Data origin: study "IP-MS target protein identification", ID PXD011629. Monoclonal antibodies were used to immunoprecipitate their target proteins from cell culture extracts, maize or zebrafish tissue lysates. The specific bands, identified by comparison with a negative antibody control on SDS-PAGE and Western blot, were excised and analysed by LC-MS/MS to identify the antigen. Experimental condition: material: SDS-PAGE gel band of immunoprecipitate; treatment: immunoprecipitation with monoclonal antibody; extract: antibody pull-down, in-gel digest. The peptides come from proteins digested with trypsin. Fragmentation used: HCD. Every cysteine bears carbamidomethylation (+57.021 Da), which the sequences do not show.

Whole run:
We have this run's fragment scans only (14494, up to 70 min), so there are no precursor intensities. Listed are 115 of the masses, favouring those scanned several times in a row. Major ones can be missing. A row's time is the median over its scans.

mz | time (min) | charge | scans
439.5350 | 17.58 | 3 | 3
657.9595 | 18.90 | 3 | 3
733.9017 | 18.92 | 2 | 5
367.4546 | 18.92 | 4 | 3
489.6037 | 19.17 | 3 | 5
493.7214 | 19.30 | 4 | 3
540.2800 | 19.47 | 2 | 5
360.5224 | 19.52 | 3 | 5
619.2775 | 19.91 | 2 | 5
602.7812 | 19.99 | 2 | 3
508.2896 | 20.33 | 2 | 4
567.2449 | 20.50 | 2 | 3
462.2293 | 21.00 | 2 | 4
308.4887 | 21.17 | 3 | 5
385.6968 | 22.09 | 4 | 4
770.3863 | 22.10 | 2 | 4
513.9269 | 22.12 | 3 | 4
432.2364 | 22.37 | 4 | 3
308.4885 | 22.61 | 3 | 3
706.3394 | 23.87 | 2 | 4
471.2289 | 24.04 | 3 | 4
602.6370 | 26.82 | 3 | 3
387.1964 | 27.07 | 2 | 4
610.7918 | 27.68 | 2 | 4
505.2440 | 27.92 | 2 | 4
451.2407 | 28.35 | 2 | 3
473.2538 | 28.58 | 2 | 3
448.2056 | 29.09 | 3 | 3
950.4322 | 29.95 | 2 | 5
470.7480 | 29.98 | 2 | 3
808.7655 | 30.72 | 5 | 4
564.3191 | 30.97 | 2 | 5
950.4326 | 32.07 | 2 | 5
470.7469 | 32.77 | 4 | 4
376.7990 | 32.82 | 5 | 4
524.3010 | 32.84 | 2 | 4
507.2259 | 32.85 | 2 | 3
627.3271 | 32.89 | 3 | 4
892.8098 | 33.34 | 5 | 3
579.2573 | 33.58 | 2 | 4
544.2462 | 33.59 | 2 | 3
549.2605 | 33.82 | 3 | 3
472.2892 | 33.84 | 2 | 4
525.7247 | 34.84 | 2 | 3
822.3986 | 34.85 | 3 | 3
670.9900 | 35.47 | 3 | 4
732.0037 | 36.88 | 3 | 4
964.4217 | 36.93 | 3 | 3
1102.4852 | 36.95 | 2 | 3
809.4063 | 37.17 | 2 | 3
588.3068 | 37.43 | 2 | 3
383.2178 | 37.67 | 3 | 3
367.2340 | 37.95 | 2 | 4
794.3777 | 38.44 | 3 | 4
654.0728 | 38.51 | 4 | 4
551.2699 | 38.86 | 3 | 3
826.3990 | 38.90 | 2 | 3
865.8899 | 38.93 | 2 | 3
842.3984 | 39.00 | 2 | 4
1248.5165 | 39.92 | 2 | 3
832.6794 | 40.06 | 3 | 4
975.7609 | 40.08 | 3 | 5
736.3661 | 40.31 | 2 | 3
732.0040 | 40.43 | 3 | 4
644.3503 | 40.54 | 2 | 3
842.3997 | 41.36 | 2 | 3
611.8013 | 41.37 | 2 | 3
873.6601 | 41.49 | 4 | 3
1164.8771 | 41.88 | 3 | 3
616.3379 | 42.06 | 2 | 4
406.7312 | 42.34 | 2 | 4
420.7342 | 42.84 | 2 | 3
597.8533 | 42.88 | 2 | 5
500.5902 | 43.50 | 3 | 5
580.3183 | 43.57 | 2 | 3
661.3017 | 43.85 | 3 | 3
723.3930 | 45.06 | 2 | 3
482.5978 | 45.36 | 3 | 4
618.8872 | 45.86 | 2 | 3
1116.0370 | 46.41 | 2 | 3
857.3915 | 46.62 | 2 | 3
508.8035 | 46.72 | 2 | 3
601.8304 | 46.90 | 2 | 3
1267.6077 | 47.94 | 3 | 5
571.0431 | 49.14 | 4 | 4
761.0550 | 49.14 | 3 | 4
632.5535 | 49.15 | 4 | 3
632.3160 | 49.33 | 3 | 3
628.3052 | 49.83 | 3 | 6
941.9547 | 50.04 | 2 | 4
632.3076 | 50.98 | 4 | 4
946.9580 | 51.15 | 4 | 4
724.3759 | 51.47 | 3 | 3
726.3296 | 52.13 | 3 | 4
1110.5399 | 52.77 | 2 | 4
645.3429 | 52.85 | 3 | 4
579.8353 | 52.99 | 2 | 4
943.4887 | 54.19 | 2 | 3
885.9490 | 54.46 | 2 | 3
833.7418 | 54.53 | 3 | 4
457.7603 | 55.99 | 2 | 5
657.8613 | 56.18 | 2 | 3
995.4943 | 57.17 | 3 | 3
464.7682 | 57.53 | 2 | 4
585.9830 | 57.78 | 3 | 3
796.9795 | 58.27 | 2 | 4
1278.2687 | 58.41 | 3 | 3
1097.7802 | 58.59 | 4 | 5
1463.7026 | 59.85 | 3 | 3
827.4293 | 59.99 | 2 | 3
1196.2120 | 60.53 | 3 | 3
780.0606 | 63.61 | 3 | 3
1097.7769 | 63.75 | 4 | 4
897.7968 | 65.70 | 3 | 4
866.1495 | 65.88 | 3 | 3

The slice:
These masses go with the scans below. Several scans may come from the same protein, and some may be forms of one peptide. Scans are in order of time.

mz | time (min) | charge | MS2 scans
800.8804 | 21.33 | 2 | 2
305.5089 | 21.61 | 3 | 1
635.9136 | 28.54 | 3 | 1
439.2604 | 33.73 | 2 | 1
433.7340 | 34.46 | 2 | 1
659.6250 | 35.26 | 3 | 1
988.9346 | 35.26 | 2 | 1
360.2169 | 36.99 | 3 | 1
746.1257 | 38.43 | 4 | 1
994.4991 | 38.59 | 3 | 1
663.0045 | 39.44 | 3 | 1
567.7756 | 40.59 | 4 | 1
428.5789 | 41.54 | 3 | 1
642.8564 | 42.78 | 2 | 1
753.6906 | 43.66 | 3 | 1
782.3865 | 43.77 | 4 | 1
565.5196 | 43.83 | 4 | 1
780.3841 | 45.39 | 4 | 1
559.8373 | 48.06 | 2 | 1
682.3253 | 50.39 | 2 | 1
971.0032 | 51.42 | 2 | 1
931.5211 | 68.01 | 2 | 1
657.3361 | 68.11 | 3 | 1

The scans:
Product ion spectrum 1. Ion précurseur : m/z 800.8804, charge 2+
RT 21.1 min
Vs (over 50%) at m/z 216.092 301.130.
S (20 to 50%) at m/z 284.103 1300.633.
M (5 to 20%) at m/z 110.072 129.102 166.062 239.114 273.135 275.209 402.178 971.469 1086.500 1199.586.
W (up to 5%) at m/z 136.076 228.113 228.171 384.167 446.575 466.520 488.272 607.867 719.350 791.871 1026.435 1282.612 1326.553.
Peak annotations: -
Putative peptide: unassigned

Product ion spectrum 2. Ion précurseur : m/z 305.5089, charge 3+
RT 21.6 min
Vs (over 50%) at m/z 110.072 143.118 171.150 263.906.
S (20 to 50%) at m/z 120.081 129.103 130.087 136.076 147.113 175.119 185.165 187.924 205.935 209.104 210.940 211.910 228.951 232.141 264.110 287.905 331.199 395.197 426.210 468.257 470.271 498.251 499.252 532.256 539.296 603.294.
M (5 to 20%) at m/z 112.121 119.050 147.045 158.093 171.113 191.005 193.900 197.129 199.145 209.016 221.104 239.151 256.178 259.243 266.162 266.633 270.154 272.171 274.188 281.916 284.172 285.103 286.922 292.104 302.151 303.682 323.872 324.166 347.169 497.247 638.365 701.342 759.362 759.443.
Peak annotations: 147.113: y1 +K, 395.197: y3 +M[+15.9949]T, 532.256: y4 +H, 266.633: y4²⁺, 603.294: y5 +A, 302.151: y5²⁺, 129.103: y1-H2O, 130.087: y1-NH3, 331.199: y3-CH4SO, 468.257: y4-CH4SO, 539.296: y5-CH4SO, 638.365: y6-CH4SO, 185.165: a2, 110.072: imm. H
Putative peptide: LVVAHM[+15.9949]TK
Estimated confidence: 65%
From: Choline/ethanolaminephosphotransferase 1 (CEPT1, Q9Y6K0, Homo sapiens) (or a close relative), if the peptide is right

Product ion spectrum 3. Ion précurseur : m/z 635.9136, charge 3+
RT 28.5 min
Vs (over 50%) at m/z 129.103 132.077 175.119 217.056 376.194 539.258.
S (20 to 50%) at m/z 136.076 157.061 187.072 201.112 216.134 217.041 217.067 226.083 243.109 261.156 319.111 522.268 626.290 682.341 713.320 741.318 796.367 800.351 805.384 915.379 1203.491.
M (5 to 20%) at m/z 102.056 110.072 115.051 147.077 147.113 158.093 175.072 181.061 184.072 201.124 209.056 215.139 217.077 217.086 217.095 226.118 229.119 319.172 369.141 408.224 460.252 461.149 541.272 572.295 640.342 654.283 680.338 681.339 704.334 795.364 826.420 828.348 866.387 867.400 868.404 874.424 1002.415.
Peak annotations: -
Putative peptide: no peptide assigned

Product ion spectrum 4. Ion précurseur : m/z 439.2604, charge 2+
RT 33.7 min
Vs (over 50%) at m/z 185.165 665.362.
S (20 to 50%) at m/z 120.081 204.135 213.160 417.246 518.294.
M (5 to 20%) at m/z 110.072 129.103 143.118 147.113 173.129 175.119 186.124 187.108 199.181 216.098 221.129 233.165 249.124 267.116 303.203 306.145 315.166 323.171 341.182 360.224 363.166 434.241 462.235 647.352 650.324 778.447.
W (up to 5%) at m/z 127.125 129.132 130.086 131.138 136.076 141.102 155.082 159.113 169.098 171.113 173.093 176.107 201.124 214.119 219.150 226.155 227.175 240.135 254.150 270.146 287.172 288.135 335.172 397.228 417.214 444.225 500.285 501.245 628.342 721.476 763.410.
Peak annotations: 147.113: y1 +K, 204.135: y2 +G, 303.203: y3 +V, 417.246: y5 +GG, 665.362: y7 +FT, 778.447: y8 +I, 213.160: b2 +VI, 360.224: b3 +F, 518.294: b5 +TG, 129.103: y1-H2O, 130.086: y1-NH3, 186.124: y2-H2O, 187.108: y2-NH3, 647.352: y7-H2O, 500.285: b5-H2O, 185.165: a2, 214.119: internal GGV, 216.098: internal TGG, 221.129: internal FT-CO, 249.124: internal FT, 288.135: internal FTG-H2O, 306.145: internal FTG, 315.166: internal TGGV, 363.166: internal FTGG, 120.081: imm. F
Putative peptide: VIFTGGVGK
Estimated confidence: 99%
From: Choline/ethanolaminephosphotransferase 1 (CEPT1, Q9Y6K0, Homo sapiens)

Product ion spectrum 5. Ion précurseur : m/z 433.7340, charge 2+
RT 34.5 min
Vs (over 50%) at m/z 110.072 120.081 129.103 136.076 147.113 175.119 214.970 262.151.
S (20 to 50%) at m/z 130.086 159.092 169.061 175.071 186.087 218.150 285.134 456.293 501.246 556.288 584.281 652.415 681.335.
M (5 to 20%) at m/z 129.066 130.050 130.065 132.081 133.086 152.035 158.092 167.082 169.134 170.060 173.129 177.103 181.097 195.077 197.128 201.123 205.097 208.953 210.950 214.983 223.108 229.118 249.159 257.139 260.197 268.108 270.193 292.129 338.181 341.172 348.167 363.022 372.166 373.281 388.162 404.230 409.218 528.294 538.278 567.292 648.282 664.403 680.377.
Peak annotations: -
Putative peptide: unknown

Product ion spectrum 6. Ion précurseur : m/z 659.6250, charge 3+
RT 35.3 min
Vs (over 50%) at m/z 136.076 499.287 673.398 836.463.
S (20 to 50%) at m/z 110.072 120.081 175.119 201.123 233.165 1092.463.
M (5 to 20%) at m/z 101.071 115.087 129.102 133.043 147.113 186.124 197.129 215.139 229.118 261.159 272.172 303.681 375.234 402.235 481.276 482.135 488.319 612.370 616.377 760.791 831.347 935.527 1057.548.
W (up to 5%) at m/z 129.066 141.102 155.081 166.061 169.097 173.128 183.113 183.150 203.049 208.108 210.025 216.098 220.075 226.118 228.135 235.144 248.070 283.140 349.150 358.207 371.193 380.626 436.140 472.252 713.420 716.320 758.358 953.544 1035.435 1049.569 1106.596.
Peak annotations: 175.119: y1 +R, 375.234: y3 +TV, 488.319: y4 +I, 616.377: y5 +Q, 673.398: y6 +G, 836.463: y7 +Y, 935.527: y8 +V, 1049.569: y9 +N, 1106.596: y10 +G, 248.070: b2 +CS, 482.135: b4 +SM[+15.9949], 358.207: y3-NH3, 133.043: a1, 220.075: a2, 349.150: internal YGQ, 101.071: imm. Q, 136.076: imm. Y
Putative peptide: CSSM[+15.9949]M[+15.9949]NQGNVYGQITVR
Estimated confidence: 99%
From: Large ribosomal subunit protein mL45 (MRPL45, Q9BRJ2, Homo sapiens)

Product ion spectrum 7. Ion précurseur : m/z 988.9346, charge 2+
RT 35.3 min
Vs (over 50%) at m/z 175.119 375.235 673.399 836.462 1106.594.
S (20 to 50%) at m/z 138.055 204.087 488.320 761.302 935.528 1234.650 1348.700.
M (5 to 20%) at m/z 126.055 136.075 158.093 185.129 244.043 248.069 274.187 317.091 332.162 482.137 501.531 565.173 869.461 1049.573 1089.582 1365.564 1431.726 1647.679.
The same neutral mass as scan 6, in a different charge state and at about the same time. The peaks in common include scan 6's y1, y3, y4, y6, y7, y8, y9 and y10.
Peak annotations: 175.119: y1 +R, 274.187: y2 +V, 375.235: y3 +T, 488.320: y4 +I, 673.399: y6 +GQ, 836.462: y7 +Y, 935.528: y8 +V, 1049.573: y9 +N, 1106.594: y10 +G, 1234.650: y11 +Q, 1348.700: y12 +N, 248.069: b2 +CS, 482.137: b4 +SM[+15.9949], 158.093: y1-NH3, 1431.726: y13-CH4SO, 317.091: b3-H2O, 565.173: b5-CH4SO, 136.075: imm. Y
Putative peptide: CSSM[+15.9949]M[+15.9949]NQGNVYGQITVR
Estimated confidence: 99%
From: Large ribosomal subunit protein mL45 (MRPL45, Q9BRJ2, Homo sapiens)

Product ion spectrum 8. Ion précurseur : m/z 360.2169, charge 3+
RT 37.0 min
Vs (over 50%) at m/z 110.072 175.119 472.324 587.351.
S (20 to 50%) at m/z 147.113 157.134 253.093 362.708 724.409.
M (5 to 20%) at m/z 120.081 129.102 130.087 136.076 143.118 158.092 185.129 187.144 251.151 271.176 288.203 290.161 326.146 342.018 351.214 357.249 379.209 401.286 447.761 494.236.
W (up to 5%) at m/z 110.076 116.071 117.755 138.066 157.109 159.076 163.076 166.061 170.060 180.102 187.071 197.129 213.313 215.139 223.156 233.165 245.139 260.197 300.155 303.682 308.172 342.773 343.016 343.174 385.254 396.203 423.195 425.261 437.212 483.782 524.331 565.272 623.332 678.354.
Peak annotations: 175.119: y1 +R, 288.203: y2 +L, 401.286: y3 +I, 472.324: y4 +A, 587.351: y5 +D, 724.409: y6 +H, 362.708: y6²⁺, 447.761: y8²⁺ +GL, 185.129: b2 +LA, 678.354: b7, 157.109: y1-H2O, 158.092: y1-NH3, 271.176: y2-NH3, 157.134: a2, 159.076: internal DA-CO, 187.071: internal DA, 223.156: internal LH-CO, 251.151: internal LH, 253.093: internal HD, 300.155: internal DAI, 308.172: internal GLH, 379.209: internal AGLH, 437.212: internal LHDA, 110.072: imm. H
Putative peptide: LAGLHDAILR
Estimated confidence: 99%
From: Iron-sulfur clusters transporter ABCB7, mitochondrial (ABCB7, O75027, Homo sapiens)

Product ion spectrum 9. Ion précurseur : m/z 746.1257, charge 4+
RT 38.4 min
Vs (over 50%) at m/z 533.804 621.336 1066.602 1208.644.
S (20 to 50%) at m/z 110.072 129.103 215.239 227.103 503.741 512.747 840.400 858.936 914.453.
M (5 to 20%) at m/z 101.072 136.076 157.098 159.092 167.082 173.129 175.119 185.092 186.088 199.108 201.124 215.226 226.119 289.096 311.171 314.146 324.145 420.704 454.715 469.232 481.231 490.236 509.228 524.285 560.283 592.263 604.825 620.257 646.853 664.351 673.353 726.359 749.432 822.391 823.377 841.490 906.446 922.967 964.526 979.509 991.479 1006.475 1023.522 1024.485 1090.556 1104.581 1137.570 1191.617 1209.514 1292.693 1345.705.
Peak annotations: 175.119: y1 +R, 524.285: y4 +TTF, 621.336: y5 +P, 311.171: y5²⁺, 749.432: y6 +K, 964.526: y8 +TN, 1208.644: y10 +PF, 604.825: y10²⁺, 1345.705: y11 +H, 673.353: y11²⁺, 858.936: y14²⁺ +GQW, 922.967: y15²⁺ +Q, 979.509: y16²⁺ +I, 726.359: b6, 840.400: b7 +N, 420.704: b7²⁺, 469.232: b8²⁺ +P, 1024.485: b9 +S, 512.747: b9²⁺, 1137.570: b10 +I, 1191.617: y10-NH3, 664.351: y11-H2O²⁺, 914.453: y15-NH3²⁺, 822.391: b7-H2O, 823.377: b7-NH3, 1006.475: b9-H2O, 503.741: b9-H2O²⁺, 560.283: b10-H2O²⁺, 157.098: internal PS-CO, 167.082: internal PS-H2O, 173.129: internal SI-CO, 185.092: internal PS, 186.088: internal QG, 199.108: internal PT, 201.124: internal SI, 314.146: internal QGQ, 324.145: internal WH, 509.228: internal GQWH, 101.072: imm. Q, 110.072: imm. H, 159.092: imm. W
Putative peptide: KPFHTDNPSIQGQWHPFTNKPTTFR
Estimated confidence: 99%
From: Large ribosomal subunit protein mL43 (MRPL43, Q8N983, Homo sapiens)

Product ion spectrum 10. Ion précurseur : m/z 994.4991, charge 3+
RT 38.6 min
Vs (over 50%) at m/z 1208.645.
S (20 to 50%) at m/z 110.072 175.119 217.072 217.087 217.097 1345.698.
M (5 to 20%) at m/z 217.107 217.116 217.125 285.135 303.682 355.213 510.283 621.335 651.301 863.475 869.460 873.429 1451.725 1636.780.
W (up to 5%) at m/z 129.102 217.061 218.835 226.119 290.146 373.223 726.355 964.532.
The same neutral mass as scan 9, in a different charge state and at about the same time. Shared peaks include scan 9's b6, y1, y5, y8, y10 and y11.
Peak annotations: 175.119: y1 +R, 621.335: y5, 863.475: y7 +NK, 964.532: y8 +T, 1208.645: y10 +PF, 1345.698: y11 +H, 373.223: b3 +KPF, 510.283: b4 +H, 726.355: b6 +TD, 1636.780: b14, 355.213: b3-H2O, 285.135: internal FH, 110.072: imm. H
Putative peptide: KPFHTDNPSIQGQWHPFTNKPTTFR
Estimated confidence: 90%
From: Large ribosomal subunit protein mL43 (MRPL43, Q8N983, Homo sapiens)

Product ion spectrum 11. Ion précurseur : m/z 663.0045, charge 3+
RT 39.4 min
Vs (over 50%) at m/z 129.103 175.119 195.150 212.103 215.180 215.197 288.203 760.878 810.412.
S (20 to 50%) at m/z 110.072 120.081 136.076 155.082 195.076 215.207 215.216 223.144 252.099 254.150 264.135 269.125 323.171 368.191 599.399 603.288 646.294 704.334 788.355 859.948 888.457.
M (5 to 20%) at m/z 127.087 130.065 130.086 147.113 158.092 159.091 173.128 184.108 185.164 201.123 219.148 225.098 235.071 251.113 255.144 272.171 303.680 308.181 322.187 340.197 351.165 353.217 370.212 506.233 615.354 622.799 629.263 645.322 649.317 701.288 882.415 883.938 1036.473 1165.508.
Peak annotations: 175.119: y1 +R, 272.171: y2 +P, 788.355: y6, 622.799: y10²⁺, 704.334: y11²⁺ +Y, 760.878: y12²⁺ +I, 810.412: y13²⁺ +V, 859.948: y14²⁺ +V, 888.457: y15²⁺ +G, 212.103: b2 +NP, 269.125: b3 +G, 368.191: b4 +V, 158.092: y1-NH3, 255.144: y2-NH3, 195.076: b2-NH3, 251.113: b3-H2O, 252.099: b3-NH3, 351.165: b4-NH3, 184.108: a2, 340.197: a4, 254.150: internal PGV, 353.217: internal PGVV, 136.076: imm. Y
Putative peptide: NPGVVIYVNSRPCCVPR
Estimated confidence: 99%
From: Large ribosomal subunit protein mL43 (MRPL43, Q8N983, Homo sapiens)

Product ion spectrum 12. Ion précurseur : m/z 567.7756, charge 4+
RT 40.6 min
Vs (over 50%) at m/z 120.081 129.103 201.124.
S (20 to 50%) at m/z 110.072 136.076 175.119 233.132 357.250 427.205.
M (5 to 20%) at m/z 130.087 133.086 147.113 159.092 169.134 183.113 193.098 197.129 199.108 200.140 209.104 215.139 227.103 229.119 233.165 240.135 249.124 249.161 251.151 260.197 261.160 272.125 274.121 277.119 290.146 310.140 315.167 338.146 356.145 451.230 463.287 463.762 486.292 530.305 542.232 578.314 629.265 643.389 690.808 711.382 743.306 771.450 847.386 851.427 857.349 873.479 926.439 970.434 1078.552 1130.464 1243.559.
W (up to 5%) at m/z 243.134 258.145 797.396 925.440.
Peak annotations: 175.119: y1 +R, 290.146: y2 +D, 427.205: y3 +H, 542.232: y4 +D, 629.265: y5 +S, 743.306: y6 +N, 857.349: y7 +N, 970.434: y8 +L, 1130.464: y9 +C, 1243.559: y10 +L, 690.808: y11²⁺ +H, 847.386: y14²⁺ +IEA, 200.140: b2 +AK, 315.167: b3 +D, 183.113: b2-NH3, 338.146: internal EAH, 451.230: internal IEAH, 110.072: imm. H, 120.081: imm. F
Putative peptide: AKDIFIEAHLCLNNSDHDR
Estimated confidence: 99%
From: Large ribosomal subunit protein mL45 (MRPL45, Q9BRJ2, Homo sapiens)
Probable second peptide in the scan: NQQDDGKM[+15.9949]FIGGLSWDTSKK, 4+, precursor 568.52. Ions: 147.113: y1, 463.287: y4, 578.314: y5, 851.427: y7, 1078.552: y10

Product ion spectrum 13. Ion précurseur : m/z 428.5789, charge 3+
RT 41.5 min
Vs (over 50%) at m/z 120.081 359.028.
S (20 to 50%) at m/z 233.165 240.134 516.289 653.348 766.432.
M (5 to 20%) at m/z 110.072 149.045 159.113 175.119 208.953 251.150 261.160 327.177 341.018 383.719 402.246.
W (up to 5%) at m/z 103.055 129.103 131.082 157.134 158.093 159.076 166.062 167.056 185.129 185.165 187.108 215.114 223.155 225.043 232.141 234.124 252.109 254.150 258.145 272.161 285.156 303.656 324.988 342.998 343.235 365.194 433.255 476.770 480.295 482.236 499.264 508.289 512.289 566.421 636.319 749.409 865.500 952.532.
Peak annotations: 175.119: y1 +R, 232.141: y2 +G, 402.246: y4 +GL, 516.289: y5 +N, 653.348: y6 +H, 327.177: y6²⁺, 766.432: y7 +L, 383.719: y7²⁺, 865.500: y8 +V, 433.255: y8²⁺, 952.532: y9 +S, 476.770: y9²⁺, 512.289: y10²⁺ +A, 261.160: b2 +FL, 158.093: y1-NH3, 215.114: y2-NH3, 499.264: y5-NH3, 636.319: y6-NH3, 749.409: y7-NH3, 233.165: a2, 131.082: internal AS-CO, 157.134: internal LA-CO, 159.076: internal AS, 159.113: internal SV-CO, 185.129: internal LA, 187.108: internal SV, 223.155: internal LH-CO, 240.134: internal ASV-H2O, 251.150: internal LH, 252.109: internal HN, 254.150: internal LAS-H2O, 258.145: internal ASV, 272.161: internal LAS, 285.156: internal NGL, 365.194: internal LHN, 110.072: imm. H, 120.081: imm. F
Putative peptide: FLASVLHNGLGR
Estimated confidence: 99%
From: Large ribosomal subunit protein mL43 (MRPL43, Q8N983, Homo sapiens)

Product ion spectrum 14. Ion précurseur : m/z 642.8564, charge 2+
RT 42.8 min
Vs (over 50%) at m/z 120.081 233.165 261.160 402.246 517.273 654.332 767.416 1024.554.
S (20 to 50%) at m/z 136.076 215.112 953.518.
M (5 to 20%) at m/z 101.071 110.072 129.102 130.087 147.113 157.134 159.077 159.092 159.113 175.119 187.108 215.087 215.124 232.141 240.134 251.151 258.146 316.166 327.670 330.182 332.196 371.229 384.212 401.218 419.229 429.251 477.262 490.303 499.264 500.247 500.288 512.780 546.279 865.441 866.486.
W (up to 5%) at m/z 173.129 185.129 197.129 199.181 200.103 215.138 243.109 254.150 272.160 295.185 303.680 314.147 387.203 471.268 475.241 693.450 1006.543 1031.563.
Relative to scan 13, this peptide measures about 0.98 Da heavier. Shared peaks include that scan's b2, y1, y2 and y4. Shifted by that mass, divided by the ion's charge: that scan's y5 to 517.273, y6 to 654.332, y6²⁺ to 327.670, y7 to 767.416, y7²⁺ to 384.212.
Peak annotations: 175.119: y1 +R, 232.141: y2 +G, 402.246: y4 +GL, 517.273: y5 +N[+0.9840], 654.332: y6 +H, 327.670: y6²⁺, 767.416: y7 +L, 384.212: y7²⁺, 866.486: y8 +V, 953.518: y9 +S, 477.262: y9²⁺, 1024.554: y10 +A, 512.780: y10²⁺, 261.160: b2 +FL, 332.196: b3 +A, 419.229: b4 +S, 215.112: y2-NH3, 500.247: y5-NH3, 1006.543: y10-H2O, 401.218: b4-H2O, 500.288: b5-H2O, 233.165: a2, 157.134: internal LA-CO, 159.077: internal AS, 159.113: internal SV-CO, 185.129: internal LA, 187.108: internal SV, 240.134: internal ASV-H2O, 251.151: internal LH, 254.150: internal LAS-H2O, 258.146: internal ASV, 272.160: internal LAS, 371.229: internal LASV, 110.072: imm. H, 120.081: imm. F
Putative peptide: FLASVLHN[+0.9840]GLGR
Estimated confidence: 99%
From: Large ribosomal subunit protein mL43 (MRPL43, Q8N983, Homo sapiens)

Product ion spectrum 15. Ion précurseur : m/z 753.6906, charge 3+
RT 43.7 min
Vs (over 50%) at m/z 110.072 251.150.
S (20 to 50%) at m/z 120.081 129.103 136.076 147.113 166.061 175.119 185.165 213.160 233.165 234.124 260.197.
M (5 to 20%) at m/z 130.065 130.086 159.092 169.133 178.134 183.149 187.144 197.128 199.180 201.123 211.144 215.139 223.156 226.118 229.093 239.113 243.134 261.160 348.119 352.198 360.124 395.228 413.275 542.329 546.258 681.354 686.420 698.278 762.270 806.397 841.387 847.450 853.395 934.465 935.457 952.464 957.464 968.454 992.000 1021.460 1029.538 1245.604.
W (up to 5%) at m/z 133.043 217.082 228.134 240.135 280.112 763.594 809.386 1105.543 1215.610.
Peak annotations: 147.113: y1 +K, 260.197: y2 +I, 809.386: y6, 1021.460: y8 +PD, 251.150: b2 +LH, 352.198: b3 +T, 129.103: y1-H2O, 130.086: y1-NH3, 957.464: y8-CH4SO, 223.156: a2, 360.124: internal PDM[+15.9949], 110.072: imm. H, 120.081: imm. F, 133.043: imm. C(cam), 159.092: imm. W
Putative peptide: LHTLVTEHCFPDM[+15.9949]TWDIK
Estimated confidence: 90%
From: Large ribosomal subunit protein mL45 (MRPL45, Q9BRJ2, Homo sapiens)

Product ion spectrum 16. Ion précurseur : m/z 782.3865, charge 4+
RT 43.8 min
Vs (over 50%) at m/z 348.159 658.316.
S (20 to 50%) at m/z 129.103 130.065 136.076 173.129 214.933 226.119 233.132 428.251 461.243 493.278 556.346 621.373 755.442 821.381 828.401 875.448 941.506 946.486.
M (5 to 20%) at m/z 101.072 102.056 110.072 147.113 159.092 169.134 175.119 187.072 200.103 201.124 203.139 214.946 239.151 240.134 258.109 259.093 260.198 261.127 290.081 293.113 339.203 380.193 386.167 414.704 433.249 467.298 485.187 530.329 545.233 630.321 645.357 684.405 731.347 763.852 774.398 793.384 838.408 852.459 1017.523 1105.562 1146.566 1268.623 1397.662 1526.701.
Peak annotations: 203.139: y2 +LA, 428.251: y4 +PQ, 556.346: y5 +K, 684.405: y6 +Q, 755.442: y7 +A, 941.506: y9 +GE, 201.124: b2 +TV, 348.159: b3 +M[+15.9949], 461.243: b4 +I, 645.357: b12-H2O²⁺, 774.398: b14-H2O²⁺, 173.129: a2, 433.249: a4, 258.109: internal GEA, 339.203: internal PQL, 380.193: internal PGPQ, 386.167: internal EAQG, 467.298: internal PQLK, 485.187: internal PEEE, 493.278: internal PGPQL, 621.373: internal PGPQLK, 101.072: imm. Q, 102.056: imm. E, 136.076: imm. Y
Putative peptide: TVM[+15.9949]IPGPQLKPEEEYEEAQGEAQKPQLA
Estimated confidence: 90%
From: Large ribosomal subunit protein mL45 (MRPL45, Q9BRJ2, Homo sapiens)

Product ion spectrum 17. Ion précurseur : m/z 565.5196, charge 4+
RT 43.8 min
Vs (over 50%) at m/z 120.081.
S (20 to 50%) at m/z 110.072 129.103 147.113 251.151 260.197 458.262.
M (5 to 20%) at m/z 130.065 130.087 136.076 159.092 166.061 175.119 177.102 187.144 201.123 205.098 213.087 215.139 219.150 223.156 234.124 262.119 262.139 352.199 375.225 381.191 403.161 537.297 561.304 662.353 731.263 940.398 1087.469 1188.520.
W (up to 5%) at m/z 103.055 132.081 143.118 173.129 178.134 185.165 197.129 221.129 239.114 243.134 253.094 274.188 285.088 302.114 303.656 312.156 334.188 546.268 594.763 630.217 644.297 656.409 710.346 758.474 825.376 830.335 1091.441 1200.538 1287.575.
Same neutral mass as scan 15, at another charge and at about the same time. The peaks in common include that scan's b2, b3, y1 and y2.
Peak annotations: 147.113: y1 +K, 260.197: y2 +I, 375.225: y3 +D, 561.304: y4 +W, 662.353: y5 +T, 251.151: b2 +LH, 352.199: b3 +T, 546.268: b9²⁺, 129.103: y1-H2O, 130.087: y1-NH3, 334.188: b3-H2O, 223.156: a2, 173.129: internal VT-CO, 187.144: internal TL-CO, 197.129: internal TL-H2O, 201.123: internal VT, 213.087: internal PD, 215.139: internal TL, 239.114: internal HT, 302.114: internal WD, 403.161: internal TWD, 110.072: imm. H, 120.081: imm. F, 159.092: imm. W
Putative peptide: LHTLVTEHCFPDM[+15.9949]TWDIK
Estimated confidence: 90%
From: Large ribosomal subunit protein mL45 (MRPL45, Q9BRJ2, Homo sapiens)

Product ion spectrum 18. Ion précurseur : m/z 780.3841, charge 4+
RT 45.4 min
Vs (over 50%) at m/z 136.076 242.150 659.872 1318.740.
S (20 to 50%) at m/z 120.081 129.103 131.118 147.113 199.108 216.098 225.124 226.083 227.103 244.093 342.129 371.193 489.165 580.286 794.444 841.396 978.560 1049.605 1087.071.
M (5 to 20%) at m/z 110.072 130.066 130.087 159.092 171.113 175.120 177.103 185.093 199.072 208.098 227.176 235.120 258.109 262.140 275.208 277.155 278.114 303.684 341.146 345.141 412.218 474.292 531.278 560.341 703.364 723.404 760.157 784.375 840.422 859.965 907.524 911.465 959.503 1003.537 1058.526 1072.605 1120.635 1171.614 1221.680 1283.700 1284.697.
Peak annotations: 147.113: y1 +K, 262.140: y2 +D, 474.292: y4 +LV, 703.364: y6 +ND, 840.422: y7 +H, 911.465: y8 +A, 1058.526: y9 +F, 1171.614: y10 +L, 1284.697: y11 +I, 859.965: y15²⁺, 1087.071: y20²⁺, 242.150: b2 +LQ, 371.193: b3 +E, 129.103: y1-H2O, 130.087: y1-NH3, 225.124: b2-NH3, 342.129: internal PED, 345.141: internal QES, 489.165: internal PEDM[+15.9949], 110.072: imm. H, 120.081: imm. F
Putative peptide: LQESPEDM[+15.9949]PAGQTPHTVILFAHNDLVDK
Estimated confidence: 90%
From: DNA replication licensing factor MCM4 (MCM4, P33991, Homo sapiens)

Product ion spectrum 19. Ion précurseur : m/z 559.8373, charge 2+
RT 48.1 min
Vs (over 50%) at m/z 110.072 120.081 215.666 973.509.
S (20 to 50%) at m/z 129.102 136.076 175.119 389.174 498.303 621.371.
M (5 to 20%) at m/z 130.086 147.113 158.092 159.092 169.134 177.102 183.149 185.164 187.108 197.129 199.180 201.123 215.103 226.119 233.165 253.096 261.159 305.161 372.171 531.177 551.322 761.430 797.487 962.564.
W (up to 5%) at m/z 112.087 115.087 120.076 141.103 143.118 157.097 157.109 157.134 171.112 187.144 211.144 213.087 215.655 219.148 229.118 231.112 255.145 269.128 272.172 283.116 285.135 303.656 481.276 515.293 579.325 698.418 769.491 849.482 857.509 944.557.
Peak annotations: 175.119: y1 +R, 621.371: y5, 849.482: y7 +LD, 962.564: y8 +L, 498.303: b4, 698.418: b6 +LS, 797.487: b7 +V, 944.557: b8 +F, 157.109: y1-H2O, 158.092: y1-NH3, 305.161: y2-NH3, 481.276: b4-NH3, 769.491: a7, 551.322: prec-NH3²⁺, 112.087: imm. R-NH3, 120.081: imm. F
Putative peptide: RLLDLSVFR
Estimated confidence: 99%
From: Monocarboxylate transporter 4 (SLC16A3, O15427, Homo sapiens)

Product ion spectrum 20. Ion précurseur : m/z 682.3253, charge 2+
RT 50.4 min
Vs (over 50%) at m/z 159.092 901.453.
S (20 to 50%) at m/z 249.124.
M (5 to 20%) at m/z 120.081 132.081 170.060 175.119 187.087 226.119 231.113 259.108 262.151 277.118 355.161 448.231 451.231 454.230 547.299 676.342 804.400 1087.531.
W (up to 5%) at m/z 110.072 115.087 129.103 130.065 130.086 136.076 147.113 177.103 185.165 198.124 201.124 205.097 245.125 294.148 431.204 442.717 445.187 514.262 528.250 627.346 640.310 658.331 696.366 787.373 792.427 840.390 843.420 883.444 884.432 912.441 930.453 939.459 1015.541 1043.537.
Peak annotations: 175.119: y1 +R, 262.151: y2 +S, 448.231: y3 +W, 547.299: y4 +V, 676.342: y5 +E, 804.400: y6 +Q, 901.453: y7 +P, 451.231: y7²⁺, 1087.531: y8 +W, 277.118: b2 +EF, 245.125: y2-NH3, 431.204: y3-NH3, 658.331: y5-H2O, 787.373: y6-NH3, 883.444: y7-H2O, 884.432: y7-NH3, 442.717: y7-NH3²⁺, 259.108: b2-H2O, 445.187: b3-H2O, 249.124: a2, 198.124: internal PQ-CO, 226.119: internal PQ, 355.161: internal PQE, 454.230: internal PQEV, 640.310: internal PQEVW, 120.081: imm. F, 159.092: imm. W
Putative peptide: EFWPQEVWSR
Estimated confidence: 99%
From: Squalene synthase (FDFT1, P37268, Homo sapiens)
Probable second peptide in the scan: RLEDLSESIVNDFAYM[+15.9949]K, 3+, precursor 682.67. Ions: 147.113: y1, 294.148: y2, 514.262: b4, 528.250: y4, 627.346: b5, 843.420: b7, 930.453: b8, 1043.537: b9

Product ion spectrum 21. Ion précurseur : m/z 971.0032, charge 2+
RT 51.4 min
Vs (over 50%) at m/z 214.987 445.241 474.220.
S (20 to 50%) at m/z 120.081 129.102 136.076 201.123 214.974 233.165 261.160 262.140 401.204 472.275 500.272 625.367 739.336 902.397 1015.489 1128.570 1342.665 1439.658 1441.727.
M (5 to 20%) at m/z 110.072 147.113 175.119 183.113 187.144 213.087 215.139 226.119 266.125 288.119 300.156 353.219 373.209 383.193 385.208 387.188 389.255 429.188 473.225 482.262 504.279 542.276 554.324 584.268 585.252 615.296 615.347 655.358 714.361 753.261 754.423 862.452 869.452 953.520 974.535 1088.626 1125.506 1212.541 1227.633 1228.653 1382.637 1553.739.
Peak annotations: 147.113: y1 +K, 262.140: y2 +D, 474.220: y4 +PD, 739.336: y6 +HQ, 902.397: y7 +Y, 1015.489: y8 +L, 1128.570: y9 +I, 1227.633: y10 +V, 1342.665: y11 +D, 1441.727: y12 +V, 201.123: b2 +VT, 387.188: b4 +EG, 500.272: b5 +L, 714.361: b7 +VD, 129.102: y1-H2O, 584.268: y5-H2O, 585.252: y5-NH3, 183.113: b2-H2O, 482.262: b5-H2O, 472.275: a5, 288.119: internal TEG, 300.156: internal EGL, 385.208: internal GLVD, 401.204: internal TEGL, 429.188: internal YHQ, 542.276: internal LYHQ, 110.072: imm. H, 136.076: imm. Y
Putative peptide: VTEGLVDVILYHQPDDK
Estimated confidence: 99%
From: Heterogeneous nuclear ribonucleoprotein R (HNRNPR, O43390, Homo sapiens)

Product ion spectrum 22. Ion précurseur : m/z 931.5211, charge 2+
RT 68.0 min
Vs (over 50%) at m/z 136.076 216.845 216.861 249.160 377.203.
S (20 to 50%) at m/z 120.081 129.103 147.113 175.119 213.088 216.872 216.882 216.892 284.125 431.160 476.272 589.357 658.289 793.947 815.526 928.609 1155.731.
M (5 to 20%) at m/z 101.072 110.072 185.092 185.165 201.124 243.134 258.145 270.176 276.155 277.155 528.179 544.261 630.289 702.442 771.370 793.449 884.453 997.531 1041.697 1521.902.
Peak annotations: 147.113: y1 +K, 276.155: y2 +E, 377.203: y3 +T, 476.272: y4 +V, 589.357: y5 +L, 702.442: y6 +L, 815.526: y7 +L, 928.609: y8 +I, 1041.697: y9 +L, 1155.731: y10 +N, 793.449: y14²⁺, 277.155: b2 +YI, 129.103: y1-H2O, 258.145: y2-H2O, 249.160: a2, 185.092: internal PD-CO, 201.124: internal VT, 213.088: internal PD, 284.125: internal PDA, 431.160: internal PDAM[+15.9949], 658.289: internal PDAM[+15.9949]NL, 136.076: imm. Y
Putative peptide: YIPDAM[+15.9949]NLILLLVTEK
Estimated confidence: 99%
From: Leucine-rich PPR motif-containing protein, mitochondrial (LRPPRC, P42704, Homo sapiens)

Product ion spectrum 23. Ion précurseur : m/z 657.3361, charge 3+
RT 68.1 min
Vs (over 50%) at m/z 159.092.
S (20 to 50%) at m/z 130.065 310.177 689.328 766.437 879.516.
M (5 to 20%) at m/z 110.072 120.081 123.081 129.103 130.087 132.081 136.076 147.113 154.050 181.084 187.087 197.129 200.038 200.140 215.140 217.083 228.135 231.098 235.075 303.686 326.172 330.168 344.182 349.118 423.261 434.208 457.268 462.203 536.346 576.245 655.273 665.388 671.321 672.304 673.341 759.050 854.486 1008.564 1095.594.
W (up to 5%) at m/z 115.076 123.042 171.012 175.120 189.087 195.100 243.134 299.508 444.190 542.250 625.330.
Peak annotations: 147.113: y1 +K, 310.177: y2 +Y, 423.261: y3 +L, 536.346: y4 +L, 665.388: y5 +E, 766.437: y6 +T, 879.516: y7 +I, 1008.564: y8 +E, 1095.594: y9 +S, 235.075: b2 +SM[+15.9949], 349.118: b3 +N, 462.203: b4 +I, 576.245: b5 +N, 689.328: b6 +L, 129.103: y1-H2O, 130.087: y1-NH3, 444.190: b4-H2O, 625.330: b6-CH4SO, 671.321: b6-H2O, 672.304: b6-NH3, 434.208: a4, 189.087: internal SE-CO, 197.129: internal IT-H2O, 200.140: internal NI-CO, 215.140: internal IT, 217.083: internal SE, 228.135: internal NI, 231.098: internal TE, 243.134: internal EI, 326.172: internal EIT-H2O, 330.168: internal SEI, 344.182: internal EIT, 457.268: internal ITEL, 136.076: imm. Y, 159.092: imm. W
Putative peptide: SM[+15.9949]NINLWSEITELLYK
Estimated confidence: 99%
From: Leucine-rich PPR motif-containing protein, mitochondrial (LRPPRC, P42704, Homo sapiens)

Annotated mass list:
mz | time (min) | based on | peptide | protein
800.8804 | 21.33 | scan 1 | unlabelled | -
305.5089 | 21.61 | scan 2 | LVVAHM[+15.9949]TK (uncertain) | CEPT1 (or a close relative), if the peptide is right
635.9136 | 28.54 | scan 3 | unlabelled | -
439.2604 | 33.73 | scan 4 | VIFTGGVGK | CEPT1
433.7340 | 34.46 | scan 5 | unlabelled | -
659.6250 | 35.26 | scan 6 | CSSM[+15.9949]M[+15.9949]NQGNVYGQITVR | MRPL45
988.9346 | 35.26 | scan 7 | CSSM[+15.9949]M[+15.9949]NQGNVYGQITVR | MRPL45
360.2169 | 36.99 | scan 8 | LAGLHDAILR | ABCB7
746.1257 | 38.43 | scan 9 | KPFHTDNPSIQGQWHPFTNKPTTFR | MRPL43
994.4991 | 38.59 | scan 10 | KPFHTDNPSIQGQWHPFTNKPTTFR | MRPL43
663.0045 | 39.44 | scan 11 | NPGVVIYVNSRPCCVPR | MRPL43
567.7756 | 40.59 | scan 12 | AKDIFIEAHLCLNNSDHDR | MRPL45
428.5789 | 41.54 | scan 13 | FLASVLHNGLGR | MRPL43
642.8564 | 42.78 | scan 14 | FLASVLHN[+0.9840]GLGR | MRPL43
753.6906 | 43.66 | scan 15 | LHTLVTEHCFPDM[+15.9949]TWDIK | MRPL45
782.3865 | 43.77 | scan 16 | TVM[+15.9949]IPGPQLKPEEEYEEAQGEAQKPQLA | MRPL45
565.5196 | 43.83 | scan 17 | LHTLVTEHCFPDM[+15.9949]TWDIK | MRPL45
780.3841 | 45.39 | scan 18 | LQESPEDM[+15.9949]PAGQTPHTVILFAHNDLVDK | MCM4
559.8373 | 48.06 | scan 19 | RLLDLSVFR | SLC16A3
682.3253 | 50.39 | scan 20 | EFWPQEVWSR | FDFT1
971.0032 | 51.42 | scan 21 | VTEGLVDVILYHQPDDK | HNRNPR
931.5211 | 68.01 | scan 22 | YIPDAM[+15.9949]NLILLLVTEK | LRPPRC
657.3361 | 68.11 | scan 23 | SM[+15.9949]NINLWSEITELLYK | LRPPRC

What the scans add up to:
- Scans 6, 7, 12, 15, 16 and 17: 4 peptides of Large ribosomal subunit protein mL45 (MRPL45, Q9BRJ2, Homo sapiens). These scans cover residues 141-177, 199-215 and 279-306 of its 306 residues.
- Scans 9, 10, 11, 13 and 14: 3 peptides of Large ribosomal subunit protein mL43 (MRPL43, Q8N983, Homo sapiens). These scans cover residues 10-21, 58-74 and 117-141 of its 215 residues.
- Scans 22 and 23: 2 peptides of Leucine-rich PPR motif-containing protein, mitochondrial (LRPPRC, P42704, Homo sapiens). These scans cover residues 334-349 and 551-566 of its 1394 residues.